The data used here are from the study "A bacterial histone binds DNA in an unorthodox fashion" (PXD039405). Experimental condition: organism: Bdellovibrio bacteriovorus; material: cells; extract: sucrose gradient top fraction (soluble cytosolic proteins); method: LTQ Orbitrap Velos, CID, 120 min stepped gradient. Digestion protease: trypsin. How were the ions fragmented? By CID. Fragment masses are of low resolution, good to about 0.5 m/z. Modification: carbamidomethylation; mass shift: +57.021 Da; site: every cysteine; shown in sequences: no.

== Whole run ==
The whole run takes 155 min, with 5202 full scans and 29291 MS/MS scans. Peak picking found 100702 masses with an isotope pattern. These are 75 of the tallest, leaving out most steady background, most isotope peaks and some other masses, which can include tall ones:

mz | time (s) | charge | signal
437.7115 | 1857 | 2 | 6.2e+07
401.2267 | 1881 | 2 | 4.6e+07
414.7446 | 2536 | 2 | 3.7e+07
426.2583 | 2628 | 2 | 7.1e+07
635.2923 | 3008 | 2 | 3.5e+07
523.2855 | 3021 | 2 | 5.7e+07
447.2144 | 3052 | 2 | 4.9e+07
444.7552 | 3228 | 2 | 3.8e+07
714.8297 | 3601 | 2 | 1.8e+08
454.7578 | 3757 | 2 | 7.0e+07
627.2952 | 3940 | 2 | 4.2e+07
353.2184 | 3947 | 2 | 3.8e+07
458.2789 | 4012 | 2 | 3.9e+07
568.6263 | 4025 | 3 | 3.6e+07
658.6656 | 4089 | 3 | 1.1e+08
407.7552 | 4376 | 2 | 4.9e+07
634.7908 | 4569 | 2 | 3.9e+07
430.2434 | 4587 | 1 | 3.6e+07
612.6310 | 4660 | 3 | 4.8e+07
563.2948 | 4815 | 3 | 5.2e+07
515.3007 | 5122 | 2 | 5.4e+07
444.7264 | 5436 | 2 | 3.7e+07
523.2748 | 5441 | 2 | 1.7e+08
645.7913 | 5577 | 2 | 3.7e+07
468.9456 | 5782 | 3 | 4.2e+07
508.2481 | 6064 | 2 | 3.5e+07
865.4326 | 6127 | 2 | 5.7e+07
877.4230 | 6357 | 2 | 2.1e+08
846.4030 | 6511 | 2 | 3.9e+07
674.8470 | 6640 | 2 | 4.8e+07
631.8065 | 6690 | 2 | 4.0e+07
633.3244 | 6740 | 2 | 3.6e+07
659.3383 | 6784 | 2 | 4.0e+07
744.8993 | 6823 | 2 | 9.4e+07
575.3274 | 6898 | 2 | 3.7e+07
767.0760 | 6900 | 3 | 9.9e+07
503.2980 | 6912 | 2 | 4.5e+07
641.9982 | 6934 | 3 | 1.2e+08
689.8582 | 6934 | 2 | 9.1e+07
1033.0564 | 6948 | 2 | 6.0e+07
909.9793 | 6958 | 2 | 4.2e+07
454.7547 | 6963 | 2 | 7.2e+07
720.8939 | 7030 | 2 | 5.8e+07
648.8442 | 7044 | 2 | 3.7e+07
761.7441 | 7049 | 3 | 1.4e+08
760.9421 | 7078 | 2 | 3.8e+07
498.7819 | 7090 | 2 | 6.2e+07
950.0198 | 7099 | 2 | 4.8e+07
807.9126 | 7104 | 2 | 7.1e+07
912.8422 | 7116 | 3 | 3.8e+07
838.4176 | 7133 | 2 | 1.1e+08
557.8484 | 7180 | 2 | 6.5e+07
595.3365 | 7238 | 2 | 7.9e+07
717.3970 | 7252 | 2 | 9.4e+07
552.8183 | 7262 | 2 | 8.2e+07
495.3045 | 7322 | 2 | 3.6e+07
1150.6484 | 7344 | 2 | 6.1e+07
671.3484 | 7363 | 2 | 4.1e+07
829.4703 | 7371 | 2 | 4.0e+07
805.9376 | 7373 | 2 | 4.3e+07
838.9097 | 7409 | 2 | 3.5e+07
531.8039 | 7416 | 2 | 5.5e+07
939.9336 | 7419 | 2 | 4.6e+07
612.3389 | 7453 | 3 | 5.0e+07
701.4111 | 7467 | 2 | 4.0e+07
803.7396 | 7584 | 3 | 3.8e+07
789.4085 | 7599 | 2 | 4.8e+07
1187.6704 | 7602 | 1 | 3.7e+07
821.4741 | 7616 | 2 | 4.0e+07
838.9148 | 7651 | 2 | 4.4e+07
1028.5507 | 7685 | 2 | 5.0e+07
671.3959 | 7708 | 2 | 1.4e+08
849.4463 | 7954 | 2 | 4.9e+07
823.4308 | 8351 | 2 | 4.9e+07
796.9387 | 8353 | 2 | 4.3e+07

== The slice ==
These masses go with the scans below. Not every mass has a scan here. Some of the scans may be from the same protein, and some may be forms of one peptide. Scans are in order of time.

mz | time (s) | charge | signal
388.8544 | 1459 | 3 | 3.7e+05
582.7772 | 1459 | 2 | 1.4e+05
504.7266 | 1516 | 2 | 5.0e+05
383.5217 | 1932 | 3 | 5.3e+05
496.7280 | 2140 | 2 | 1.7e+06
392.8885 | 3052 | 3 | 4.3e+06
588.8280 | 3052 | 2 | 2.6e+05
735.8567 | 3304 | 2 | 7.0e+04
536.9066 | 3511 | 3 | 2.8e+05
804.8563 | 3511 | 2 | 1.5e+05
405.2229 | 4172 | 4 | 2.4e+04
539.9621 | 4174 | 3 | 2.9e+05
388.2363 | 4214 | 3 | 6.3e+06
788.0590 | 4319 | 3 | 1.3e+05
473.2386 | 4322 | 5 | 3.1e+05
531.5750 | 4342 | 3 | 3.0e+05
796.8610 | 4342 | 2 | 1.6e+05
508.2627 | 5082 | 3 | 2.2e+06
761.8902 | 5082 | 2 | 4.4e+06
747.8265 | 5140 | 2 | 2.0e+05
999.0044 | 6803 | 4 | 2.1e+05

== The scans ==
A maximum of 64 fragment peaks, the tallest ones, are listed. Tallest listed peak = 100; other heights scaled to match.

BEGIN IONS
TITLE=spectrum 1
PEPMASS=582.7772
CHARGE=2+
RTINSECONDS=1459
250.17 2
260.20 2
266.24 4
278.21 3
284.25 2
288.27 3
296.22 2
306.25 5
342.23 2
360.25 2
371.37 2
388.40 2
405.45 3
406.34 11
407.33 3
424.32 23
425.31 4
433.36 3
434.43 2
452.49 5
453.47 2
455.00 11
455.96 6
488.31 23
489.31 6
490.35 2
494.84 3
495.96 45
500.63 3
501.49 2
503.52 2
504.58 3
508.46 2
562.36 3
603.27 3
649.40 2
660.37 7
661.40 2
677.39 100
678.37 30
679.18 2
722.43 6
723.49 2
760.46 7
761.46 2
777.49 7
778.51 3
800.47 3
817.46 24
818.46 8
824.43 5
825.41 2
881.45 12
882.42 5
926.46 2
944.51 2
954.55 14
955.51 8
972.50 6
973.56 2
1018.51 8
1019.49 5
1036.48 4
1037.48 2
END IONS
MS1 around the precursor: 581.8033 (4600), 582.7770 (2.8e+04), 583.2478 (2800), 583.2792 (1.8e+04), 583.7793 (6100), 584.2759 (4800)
Matches:
#1 RLYEDM(ox)GHK [very strong]
Labelled peaks:
266.24 → y2-H2O
284.25 → y2
405.45 → a3
433.36 → b3
488.31 → y4
489.31 → y4 isotope
495.96 → y8-H2O^2
562.36 → b4
603.27 → y5
660.37 → b5-NH3
661.40 → b5-NH3 isotope
677.39 → b5
678.37 → b5 isotope
824.43 → b6
825.41 → b6 isotope
881.45 → b7
882.42 → b7 isotope
1018.51 → b8
1019.49 → b8 isotope

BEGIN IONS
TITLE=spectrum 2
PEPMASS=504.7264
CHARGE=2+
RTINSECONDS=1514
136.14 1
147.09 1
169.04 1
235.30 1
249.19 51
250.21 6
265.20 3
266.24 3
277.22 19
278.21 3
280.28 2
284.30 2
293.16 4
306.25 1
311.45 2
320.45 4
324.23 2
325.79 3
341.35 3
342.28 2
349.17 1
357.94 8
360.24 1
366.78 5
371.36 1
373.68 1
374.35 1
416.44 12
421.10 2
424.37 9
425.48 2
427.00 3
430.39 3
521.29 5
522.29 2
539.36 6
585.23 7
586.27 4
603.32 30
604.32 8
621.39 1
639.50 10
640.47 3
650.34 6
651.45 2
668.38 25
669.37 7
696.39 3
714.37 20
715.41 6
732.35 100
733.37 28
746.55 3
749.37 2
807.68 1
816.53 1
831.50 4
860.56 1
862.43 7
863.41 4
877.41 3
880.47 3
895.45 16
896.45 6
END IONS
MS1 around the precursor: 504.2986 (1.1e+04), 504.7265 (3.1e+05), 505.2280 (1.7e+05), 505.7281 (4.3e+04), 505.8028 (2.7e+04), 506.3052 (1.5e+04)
Relative to scan 1, this peptide measures about 156.10 Da lighter. The peaks in common include that scan's y5. Shifted by that mass: that scan's b3 to 277.22 (b2 here), b5 to 521.29 (b4 here), b6 to 668.38 (b5 here), b8 to 862.43 (b7 here).
Matches:
#1 LYEDM(ox)GHK [very strong]
Labelled peaks:
249.19 → a2
266.24 → y2-H2O
277.22 → b2
341.35 → y3
357.94 → y6-H2O^2
366.78 → y6^2
521.29 → b4
522.29 → b4 isotope
585.23 → y5-H2O
603.32 → y5
604.32 → y5 isotope
650.34 → b5-H2O
651.45 → b5-H2O isotope
668.38 → b5
669.37 → b5 isotope
714.37 → y6-H2O
732.35 → y6
733.37 → y6 isotope
862.43 → b7
863.41 → b7 isotope
877.41 → y7-H2O
895.45 → y7
896.45 → y7 isotope

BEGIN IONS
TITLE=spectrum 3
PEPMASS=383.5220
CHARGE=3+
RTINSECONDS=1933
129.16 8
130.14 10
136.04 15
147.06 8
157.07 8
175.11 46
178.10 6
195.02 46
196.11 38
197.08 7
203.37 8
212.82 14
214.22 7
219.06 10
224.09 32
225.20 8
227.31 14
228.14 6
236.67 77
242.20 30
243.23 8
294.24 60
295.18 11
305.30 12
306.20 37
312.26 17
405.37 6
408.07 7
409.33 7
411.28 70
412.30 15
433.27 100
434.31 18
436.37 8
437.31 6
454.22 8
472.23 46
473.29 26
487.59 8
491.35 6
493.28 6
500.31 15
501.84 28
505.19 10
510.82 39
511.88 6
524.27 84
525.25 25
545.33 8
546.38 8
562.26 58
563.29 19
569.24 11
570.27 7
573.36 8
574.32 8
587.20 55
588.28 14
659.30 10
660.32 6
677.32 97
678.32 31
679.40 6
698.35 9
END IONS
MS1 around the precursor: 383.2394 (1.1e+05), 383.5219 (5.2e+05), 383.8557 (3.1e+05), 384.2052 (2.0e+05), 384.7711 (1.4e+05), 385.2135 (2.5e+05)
Against scan 1, this peptide measures about 16.00 Da lighter. The peaks in common include that scan's b4 and b5. Shifted by that mass: scan 1's y4 to 472.23, y5 to 587.20.
Matches:
#1 RLYEDMGHK [very strong]
Labelled peaks:
129.16 → a1 or y1-H2O
136.04 → immonium Y
147.06 → y1
236.67 → y4^2
242.20 → a2
294.24 → y5^2
433.27 → b3 or b7^2
472.23 → y4
501.84 → b8^2
562.26 → b4
563.29 → b4 isotope
569.24 → y5-H2O
587.20 → y5
588.28 → y5 isotope
659.30 → b5-H2O
677.32 → b5
678.32 → b5 isotope

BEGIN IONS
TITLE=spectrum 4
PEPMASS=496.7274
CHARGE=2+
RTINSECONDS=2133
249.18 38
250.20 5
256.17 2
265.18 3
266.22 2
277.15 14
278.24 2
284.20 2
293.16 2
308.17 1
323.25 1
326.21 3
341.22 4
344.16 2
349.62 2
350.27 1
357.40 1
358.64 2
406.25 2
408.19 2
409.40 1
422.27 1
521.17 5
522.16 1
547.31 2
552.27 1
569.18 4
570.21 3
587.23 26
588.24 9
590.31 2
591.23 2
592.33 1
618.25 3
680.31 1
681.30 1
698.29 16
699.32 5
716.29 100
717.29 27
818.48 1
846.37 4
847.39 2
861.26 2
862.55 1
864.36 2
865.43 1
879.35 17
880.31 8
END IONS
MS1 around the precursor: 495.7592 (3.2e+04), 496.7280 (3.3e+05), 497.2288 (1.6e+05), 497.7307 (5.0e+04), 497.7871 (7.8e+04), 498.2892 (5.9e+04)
Against scan 2, the neutral mass is about 16.00 Da lighter. Shared peaks include that scan's b2, b4 and y3. Moved by the same mass, divided by the ion's charge: scan 2's b7 to 846.37, y5 to 587.23, y6 to 716.29, y6^2 to 358.64, y7 to 879.35.
Matches:
#1 LYEDMGHK [very strong]
Labelled peaks:
249.18 → a2
277.15 → b2
341.22 → y3
349.62 → y6-H2O^2
358.64 → y6^2
521.17 → b4
522.16 → b4 isotope
569.18 → y5-H2O
587.23 → y5
588.24 → y5 isotope
698.29 → y6-H2O
716.29 → y6
717.29 → y6 isotope
846.37 → b7
847.39 → b7 isotope
861.26 → y7-H2O
879.35 → y7
880.31 → y7 isotope

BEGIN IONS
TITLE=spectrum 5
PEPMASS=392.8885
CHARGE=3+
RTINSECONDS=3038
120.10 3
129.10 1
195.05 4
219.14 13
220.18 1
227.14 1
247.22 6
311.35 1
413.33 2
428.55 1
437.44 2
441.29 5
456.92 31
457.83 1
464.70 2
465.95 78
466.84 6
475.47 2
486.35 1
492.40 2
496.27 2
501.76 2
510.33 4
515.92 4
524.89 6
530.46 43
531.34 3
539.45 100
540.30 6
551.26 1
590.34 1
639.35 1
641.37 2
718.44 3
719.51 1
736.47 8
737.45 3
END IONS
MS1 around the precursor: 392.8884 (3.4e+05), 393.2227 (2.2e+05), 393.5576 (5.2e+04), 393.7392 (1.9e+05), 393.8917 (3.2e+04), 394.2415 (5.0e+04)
Matches:
#1 VFGHPELLHK [very strong]
Labelled peaks:
120.10 → immonium F
219.14 → a2
247.22 → b2
437.44 → y7^2
441.29 → b4
456.92 → y8-H2O^2
465.95 → y8^2
510.33 → y4
515.92 → b9^2
530.46 → y9-H2O^2
539.45 → y9^2
718.44 → y6-H2O
719.51 → y6-H2O isotope
736.47 → y6
737.45 → y6 isotope

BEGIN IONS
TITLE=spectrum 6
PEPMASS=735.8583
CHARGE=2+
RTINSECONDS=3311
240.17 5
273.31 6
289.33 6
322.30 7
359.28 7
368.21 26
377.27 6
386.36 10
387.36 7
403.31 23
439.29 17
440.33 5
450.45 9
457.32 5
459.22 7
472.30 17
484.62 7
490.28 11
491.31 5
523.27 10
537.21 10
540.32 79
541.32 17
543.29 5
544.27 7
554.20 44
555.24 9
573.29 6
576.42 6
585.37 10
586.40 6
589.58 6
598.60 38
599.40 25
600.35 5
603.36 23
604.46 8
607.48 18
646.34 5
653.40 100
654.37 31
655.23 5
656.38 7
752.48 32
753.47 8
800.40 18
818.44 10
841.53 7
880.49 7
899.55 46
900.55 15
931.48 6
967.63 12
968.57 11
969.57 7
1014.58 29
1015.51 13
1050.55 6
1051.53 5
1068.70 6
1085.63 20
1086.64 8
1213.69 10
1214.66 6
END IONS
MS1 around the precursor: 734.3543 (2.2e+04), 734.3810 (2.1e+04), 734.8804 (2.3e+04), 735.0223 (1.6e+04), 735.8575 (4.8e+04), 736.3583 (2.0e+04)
Matches:
#1 EQQADFVLHNNR [very strong]
Labelled peaks:
240.17 → b2-H2O
289.33 → y2
368.21 → b3-H2O
386.36 → b3
403.31 → y3
439.29 → b4-H2O
450.45 → y7^2
457.32 → b4
523.27 → y4-NH3
540.32 → y4
541.32 → y4 isotope
543.29 → y9^2
544.27 → a5
554.20 → b5-H2O
598.60 → y10-H2O^2
607.48 → y10^2
653.40 → y5
654.37 → y5 isotope
752.48 → y6
753.47 → y6 isotope
800.40 → b7-H2O
818.44 → b7
899.55 → y7
900.55 → y7 isotope
931.48 → b8
1014.58 → y8
1015.51 → y8 isotope
1050.55 → b9-H2O
1085.63 → y9
1086.64 → y9 isotope
1213.69 → y10
1214.66 → y10 isotope

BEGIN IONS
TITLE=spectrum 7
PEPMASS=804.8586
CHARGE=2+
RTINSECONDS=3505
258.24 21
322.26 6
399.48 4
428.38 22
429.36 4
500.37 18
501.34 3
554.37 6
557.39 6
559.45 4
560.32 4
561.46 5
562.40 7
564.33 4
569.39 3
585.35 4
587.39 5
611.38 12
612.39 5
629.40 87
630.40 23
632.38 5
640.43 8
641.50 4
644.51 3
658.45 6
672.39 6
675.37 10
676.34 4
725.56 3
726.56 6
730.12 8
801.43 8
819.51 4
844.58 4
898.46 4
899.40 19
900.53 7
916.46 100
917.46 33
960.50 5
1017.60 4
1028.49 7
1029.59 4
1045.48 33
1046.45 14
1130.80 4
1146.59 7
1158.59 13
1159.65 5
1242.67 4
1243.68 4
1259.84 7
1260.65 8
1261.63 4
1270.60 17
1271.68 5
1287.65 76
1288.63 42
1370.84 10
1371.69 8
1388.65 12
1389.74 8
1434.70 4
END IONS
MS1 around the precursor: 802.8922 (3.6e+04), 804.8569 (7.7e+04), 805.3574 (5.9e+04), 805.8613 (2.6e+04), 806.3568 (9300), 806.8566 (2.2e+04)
Matches:
#1 RQNWSEDEIEM(ox)R [very strong]
Labelled peaks:
322.26 → y2
557.39 → a4
564.33 → y4
585.35 → b4
672.39 → b5
675.37 → y5-H2O
801.43 → b6
898.46 → b7-H2O
899.40 → b7-NH3
900.53 → b7-NH3 isotope
916.46 → b7
917.46 → b7 isotope
1028.49 → b8-NH3
1029.59 → b8-NH3 isotope
1045.48 → b8
1046.45 → b8 isotope
1158.59 → b9
1159.65 → b9 isotope
1270.60 → b10-NH3
1271.68 → b10-NH3 isotope
1287.65 → b10
1288.63 → b10 isotope

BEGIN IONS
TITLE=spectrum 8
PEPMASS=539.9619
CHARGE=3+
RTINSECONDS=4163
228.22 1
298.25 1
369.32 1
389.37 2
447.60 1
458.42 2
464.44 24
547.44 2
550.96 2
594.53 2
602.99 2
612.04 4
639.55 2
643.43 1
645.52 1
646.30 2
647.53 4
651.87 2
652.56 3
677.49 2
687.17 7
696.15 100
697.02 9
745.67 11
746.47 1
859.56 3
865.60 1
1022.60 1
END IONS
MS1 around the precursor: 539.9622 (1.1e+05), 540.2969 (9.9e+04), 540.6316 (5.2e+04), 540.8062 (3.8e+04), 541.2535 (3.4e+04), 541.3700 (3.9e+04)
Matches:
#1 KVPAEAYYGIHTLR [very strong]
Labelled peaks:
458.42 → y12-H2O^3
464.44 → y12^3
612.04 → y10^2
647.53 → y11^2
687.17 → y12-H2O^2
696.15 → y12^2
745.67 → y13^2
859.56 → y7
1022.60 → y8

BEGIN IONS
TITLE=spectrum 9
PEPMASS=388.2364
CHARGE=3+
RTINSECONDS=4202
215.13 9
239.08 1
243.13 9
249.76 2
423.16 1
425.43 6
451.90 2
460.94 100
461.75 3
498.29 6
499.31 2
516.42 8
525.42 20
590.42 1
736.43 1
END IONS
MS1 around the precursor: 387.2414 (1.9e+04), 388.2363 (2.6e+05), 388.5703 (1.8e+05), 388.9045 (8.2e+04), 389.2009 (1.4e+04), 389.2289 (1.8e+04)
Matches:
#1 LEAITHPLIR [very strong]
Labelled peaks:
215.13 → a2
243.13 → b2
249.76 → y4^2
425.43 → y7^2
460.94 → y8^2
498.29 → y4
499.31 → y4 isotope
516.42 → y9-H2O^2
525.42 → y9^2
736.43 → y6

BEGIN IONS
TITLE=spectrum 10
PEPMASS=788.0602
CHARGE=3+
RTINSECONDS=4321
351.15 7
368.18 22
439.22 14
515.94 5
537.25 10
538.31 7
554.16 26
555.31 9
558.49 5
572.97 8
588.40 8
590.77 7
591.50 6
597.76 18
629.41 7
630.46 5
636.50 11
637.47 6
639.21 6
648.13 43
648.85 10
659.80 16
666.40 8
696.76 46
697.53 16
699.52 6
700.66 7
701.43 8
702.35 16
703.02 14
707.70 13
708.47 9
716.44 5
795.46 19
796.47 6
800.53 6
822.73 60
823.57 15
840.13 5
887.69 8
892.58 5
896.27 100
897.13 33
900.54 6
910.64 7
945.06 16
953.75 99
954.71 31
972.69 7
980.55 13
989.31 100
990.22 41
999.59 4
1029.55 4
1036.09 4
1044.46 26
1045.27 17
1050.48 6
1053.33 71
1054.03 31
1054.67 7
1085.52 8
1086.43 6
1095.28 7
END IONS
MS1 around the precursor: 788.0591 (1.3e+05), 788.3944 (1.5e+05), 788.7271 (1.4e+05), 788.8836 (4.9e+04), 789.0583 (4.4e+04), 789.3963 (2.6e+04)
Relative to scan 6, this peptide measures about 891.46 Da heavier. Moved by the same mass, divided by the ion's charge: scan 6's y7^2 to 896.27 (y14^2 here), y9^2 to 989.31 (y16^2 here), y10^2 to 1053.33 (y17^2 here).
Matches:
#1 EQQADFVLHNNRDEQHLLR [very strong]
Labelled peaks:
368.18 → b3-H2O
439.22 → b4-H2O
554.16 → b5-H2O
555.31 → b5-H2O isotope
590.77 → y9^2
597.76 → y14^3
648.13 → y10^2
648.85 → b11^2
659.80 → y16^3
666.40 → y5
701.43 → b6-H2O
702.35 → b6-NH3 or y17^3
716.44 → y11^2
795.46 → y6
796.47 → y6 isotope
822.73 → y13^2
896.27 → y14^2
910.64 → y7
953.75 → y15^2
989.31 → y16^2
1050.48 → b9-H2O
1053.33 → y17^2

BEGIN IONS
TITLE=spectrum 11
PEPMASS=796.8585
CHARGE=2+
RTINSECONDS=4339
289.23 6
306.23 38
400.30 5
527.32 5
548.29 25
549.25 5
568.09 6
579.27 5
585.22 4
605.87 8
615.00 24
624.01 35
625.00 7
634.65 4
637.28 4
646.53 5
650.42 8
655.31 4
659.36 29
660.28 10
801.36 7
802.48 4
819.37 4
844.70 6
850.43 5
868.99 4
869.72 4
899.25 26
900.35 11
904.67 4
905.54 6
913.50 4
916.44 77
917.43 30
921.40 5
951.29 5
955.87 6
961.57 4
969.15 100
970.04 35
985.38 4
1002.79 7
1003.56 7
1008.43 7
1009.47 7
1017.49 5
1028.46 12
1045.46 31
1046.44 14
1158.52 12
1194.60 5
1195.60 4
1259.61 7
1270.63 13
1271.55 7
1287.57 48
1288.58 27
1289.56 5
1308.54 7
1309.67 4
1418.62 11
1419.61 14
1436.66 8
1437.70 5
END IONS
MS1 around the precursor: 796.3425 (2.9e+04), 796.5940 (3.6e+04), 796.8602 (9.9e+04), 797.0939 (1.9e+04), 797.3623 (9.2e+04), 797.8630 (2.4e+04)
Relative to scan 7, this peptide measures about 16.00 Da lighter. The peaks in common include scan 7's b4, b6, b7, b8, b9 and b10. Shifted by that mass: that scan's y2 to 306.23, y4 to 548.29.
Matches:
#1 RQNWSEDEIEMR [very strong]
Labelled peaks:
289.23 → y2-NH3
306.23 → y2
548.29 → y4
549.25 → y4 isotope
585.22 → b4
655.31 → b5-NH3
659.36 → y5-H2O
801.36 → b6
802.48 → b6 isotope
899.25 → b7-NH3
900.35 → b7-NH3 isotope
916.44 → b7
917.43 → b7 isotope
921.40 → y7
1008.43 → y8
1017.49 → a8
1028.46 → b8-NH3
1045.46 → b8
1046.44 → b8 isotope
1158.52 → b9
1194.60 → y9
1195.60 → y9 isotope
1259.61 → a10
1270.63 → b10-NH3
1271.55 → b10-NH3 isotope
1287.57 → b10
1288.58 → b10 isotope
1308.54 → y10
1309.67 → y10 isotope
1418.62 → b11
1419.61 → y11-NH3
1436.66 → y11
1437.70 → y11 isotope

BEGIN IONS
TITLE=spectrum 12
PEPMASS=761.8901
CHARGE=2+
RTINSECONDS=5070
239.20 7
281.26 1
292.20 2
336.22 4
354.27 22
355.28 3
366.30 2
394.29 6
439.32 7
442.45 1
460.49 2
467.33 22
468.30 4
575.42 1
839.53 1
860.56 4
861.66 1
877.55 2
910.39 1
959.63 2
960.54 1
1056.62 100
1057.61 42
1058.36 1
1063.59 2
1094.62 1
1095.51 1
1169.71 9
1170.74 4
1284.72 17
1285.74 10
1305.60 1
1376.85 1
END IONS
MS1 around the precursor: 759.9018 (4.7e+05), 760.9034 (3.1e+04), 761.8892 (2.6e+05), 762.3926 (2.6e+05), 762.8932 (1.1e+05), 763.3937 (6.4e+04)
Matches:
#1 THDIPVVDADEIAK [very strong]
Labelled peaks:
239.20 → b2
336.22 → b3-H2O
354.27 → b3
355.28 → b3 isotope
439.32 → a4
460.49 → y4
467.33 → b4
468.30 → b4 isotope
575.42 → y5
860.56 → y8
861.66 → y8 isotope
877.55 → b8
959.63 → y9
960.54 → y9 isotope
1056.62 → y10
1057.61 → y10 isotope
1063.59 → b10
1169.71 → y11
1170.74 → y11 isotope
1284.72 → y12
1285.74 → y12 isotope
1376.85 → b13

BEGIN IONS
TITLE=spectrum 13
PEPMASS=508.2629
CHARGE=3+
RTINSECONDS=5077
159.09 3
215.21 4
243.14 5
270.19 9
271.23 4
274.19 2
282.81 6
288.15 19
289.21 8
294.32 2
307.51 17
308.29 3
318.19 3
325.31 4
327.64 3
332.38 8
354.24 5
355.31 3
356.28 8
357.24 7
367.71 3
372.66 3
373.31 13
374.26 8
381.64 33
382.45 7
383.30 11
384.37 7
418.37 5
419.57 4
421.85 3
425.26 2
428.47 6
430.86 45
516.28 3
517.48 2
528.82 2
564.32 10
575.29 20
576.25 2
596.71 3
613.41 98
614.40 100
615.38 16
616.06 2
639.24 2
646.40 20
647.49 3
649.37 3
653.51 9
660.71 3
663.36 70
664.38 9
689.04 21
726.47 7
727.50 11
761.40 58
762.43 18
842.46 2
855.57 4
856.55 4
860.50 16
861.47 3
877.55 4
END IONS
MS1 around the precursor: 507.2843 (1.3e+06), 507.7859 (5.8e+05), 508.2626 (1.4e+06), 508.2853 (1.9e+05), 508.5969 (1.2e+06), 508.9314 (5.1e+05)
The same neutral mass as scan 12, at another charge and at about the same time. Recurring here: scan 12's b3, b8, y5 and y8.
Matches:
#1 THDIPVVDADEIAK [very strong]
Labelled peaks:
288.15 → y5^2
332.38 → b6^2
354.24 → b3
381.64 → b7^2 or y7^2
430.86 → y8^2
528.82 → y10^2
564.32 → b5
575.29 → y5
576.25 → y5 isotope
646.40 → y6
647.49 → y6 isotope
653.51 → b12^2
663.36 → b6
664.38 → b6 isotope
689.04 → b13^2
761.40 → y7
842.46 → y8-H2O
860.50 → y8
861.47 → y8 isotope
877.55 → b8

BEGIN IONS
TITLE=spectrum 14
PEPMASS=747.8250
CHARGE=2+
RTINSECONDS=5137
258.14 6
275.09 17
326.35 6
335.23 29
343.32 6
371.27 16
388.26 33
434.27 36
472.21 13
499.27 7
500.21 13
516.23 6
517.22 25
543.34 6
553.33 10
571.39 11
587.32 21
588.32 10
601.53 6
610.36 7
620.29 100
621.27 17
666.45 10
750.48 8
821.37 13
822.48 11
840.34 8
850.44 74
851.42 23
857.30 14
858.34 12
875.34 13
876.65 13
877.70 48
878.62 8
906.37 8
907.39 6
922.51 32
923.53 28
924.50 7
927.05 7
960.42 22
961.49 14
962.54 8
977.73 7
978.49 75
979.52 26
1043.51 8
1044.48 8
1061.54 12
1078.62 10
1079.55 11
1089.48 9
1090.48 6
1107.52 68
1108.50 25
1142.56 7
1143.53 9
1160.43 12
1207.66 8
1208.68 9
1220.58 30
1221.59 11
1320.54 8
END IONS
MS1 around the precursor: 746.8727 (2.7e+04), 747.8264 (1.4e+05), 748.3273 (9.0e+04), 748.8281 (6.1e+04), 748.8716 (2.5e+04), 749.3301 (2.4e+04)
Matches:
#1 CNLEQTEWVCR [very strong]
Labelled peaks:
258.14 → b2-NH3
275.09 → b2
335.23 → y2
371.27 → b3-NH3
388.26 → b3
434.27 → y3
499.27 → b4-H2O
500.21 → b4-NH3
517.22 → b4
620.29 → y4
621.27 → y4 isotope
850.44 → y6
851.42 → y6 isotope
857.30 → b7-H2O
875.34 → b7
960.42 → y7-H2O
978.49 → y7
979.52 → y7 isotope
1043.51 → b8-H2O
1061.54 → b8
1089.48 → y8-H2O
1107.52 → y8
1108.50 → y8 isotope
1142.56 → b9-H2O
1143.53 → b9-NH3
1160.43 → b9
1220.58 → y9
1221.59 → y9 isotope
1320.54 → b10

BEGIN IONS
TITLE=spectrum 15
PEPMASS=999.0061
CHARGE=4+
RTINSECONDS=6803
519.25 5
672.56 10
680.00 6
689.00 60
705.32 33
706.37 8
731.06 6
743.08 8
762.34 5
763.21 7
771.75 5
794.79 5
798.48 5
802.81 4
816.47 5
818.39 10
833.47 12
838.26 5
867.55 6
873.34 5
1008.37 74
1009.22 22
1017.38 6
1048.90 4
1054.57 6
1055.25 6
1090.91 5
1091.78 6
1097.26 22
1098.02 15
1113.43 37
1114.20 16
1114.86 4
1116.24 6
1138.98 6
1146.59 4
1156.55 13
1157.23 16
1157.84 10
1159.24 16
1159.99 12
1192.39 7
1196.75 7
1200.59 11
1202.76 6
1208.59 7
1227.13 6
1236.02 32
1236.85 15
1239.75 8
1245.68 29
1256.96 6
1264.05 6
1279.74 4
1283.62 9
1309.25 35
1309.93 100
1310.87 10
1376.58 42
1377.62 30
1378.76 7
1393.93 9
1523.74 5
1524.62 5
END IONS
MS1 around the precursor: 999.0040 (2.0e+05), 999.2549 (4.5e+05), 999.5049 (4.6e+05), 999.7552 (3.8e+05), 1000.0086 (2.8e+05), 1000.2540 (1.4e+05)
Matches:
#1 NLLAKPELGPIRPGSETLGAPISSAM(ox)PADM(ox)LQGEEEGGK [strong]
Labelled peaks:
519.25 → y5
672.56 → b20^3
689.00 → y13^2
705.32 → y7
706.37 → y7 isotope
762.34 → y14^2
833.47 → y8
1008.37 → b20^2
1097.26 → b32^3
1113.43 → b22^2
1146.59 → b11
1156.55 → b23^2
1159.24 → b34^3
1200.59 → b24^2
1208.59 → y11
1236.02 → b25^2
1279.74 → y12
1309.25 → b26^2
1376.58 → y13
1377.62 → y13 isotope
1523.74 → y14
1524.62 → y14 isotope

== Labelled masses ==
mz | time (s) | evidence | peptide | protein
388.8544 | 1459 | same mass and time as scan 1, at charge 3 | RLYEDM(ox)GHK | coaE
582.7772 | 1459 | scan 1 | RLYEDM(ox)GHK | coaE
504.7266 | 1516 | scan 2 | LYEDM(ox)GHK | coaE
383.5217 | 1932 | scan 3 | RLYEDMGHK | coaE
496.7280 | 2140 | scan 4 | LYEDMGHK | coaE
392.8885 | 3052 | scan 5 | VFGHPELLHK | coaE
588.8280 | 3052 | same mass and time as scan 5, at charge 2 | VFGHPELLHK | coaE
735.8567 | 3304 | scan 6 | EQQADFVLHNNR | coaE
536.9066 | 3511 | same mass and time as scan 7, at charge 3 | RQNWSEDEIEM(ox)R | coaE
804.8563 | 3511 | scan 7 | RQNWSEDEIEM(ox)R | coaE
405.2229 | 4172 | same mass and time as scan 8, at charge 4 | KVPAEAYYGIHTLR | aspA
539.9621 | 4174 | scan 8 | KVPAEAYYGIHTLR | aspA
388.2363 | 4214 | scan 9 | LEAITHPLIR | coaE
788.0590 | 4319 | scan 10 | EQQADFVLHNNRDEQHLLR | coaE
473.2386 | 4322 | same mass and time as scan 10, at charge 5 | EQQADFVLHNNRDEQHLLR | coaE
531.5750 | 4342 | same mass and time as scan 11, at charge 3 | RQNWSEDEIEMR | coaE
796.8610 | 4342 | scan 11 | RQNWSEDEIEMR | coaE
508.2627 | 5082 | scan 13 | THDIPVVDADEIAK | coaE
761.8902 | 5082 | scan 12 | THDIPVVDADEIAK | coaE
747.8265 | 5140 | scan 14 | CNLEQTEWVCR | Uncharacterized protein (Q6MNZ3)
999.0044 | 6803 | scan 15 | NLLAKPELGPIRPGSETLGAPISSAM(ox)PADM(ox)LQGEEEGGK | Uncharacterized protein (Q6MNZ3)

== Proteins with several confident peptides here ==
- Scans 1, 2, 3, 4, 5, 6, 7, 9, 10, 11, 12 and 13: 8 peptides of Dephospho-CoA kinase (coaE, Q6MIK8). These scans cover residues 23-36, 73-92, 100-108, 145-156 and 167-185 of its 201 residues.
- Scans 14 and 15: 2 peptides of Uncharacterized protein (Bd1079, Q6MNZ3). These scans cover residues 38-48 and 171-209 of its 239 residues.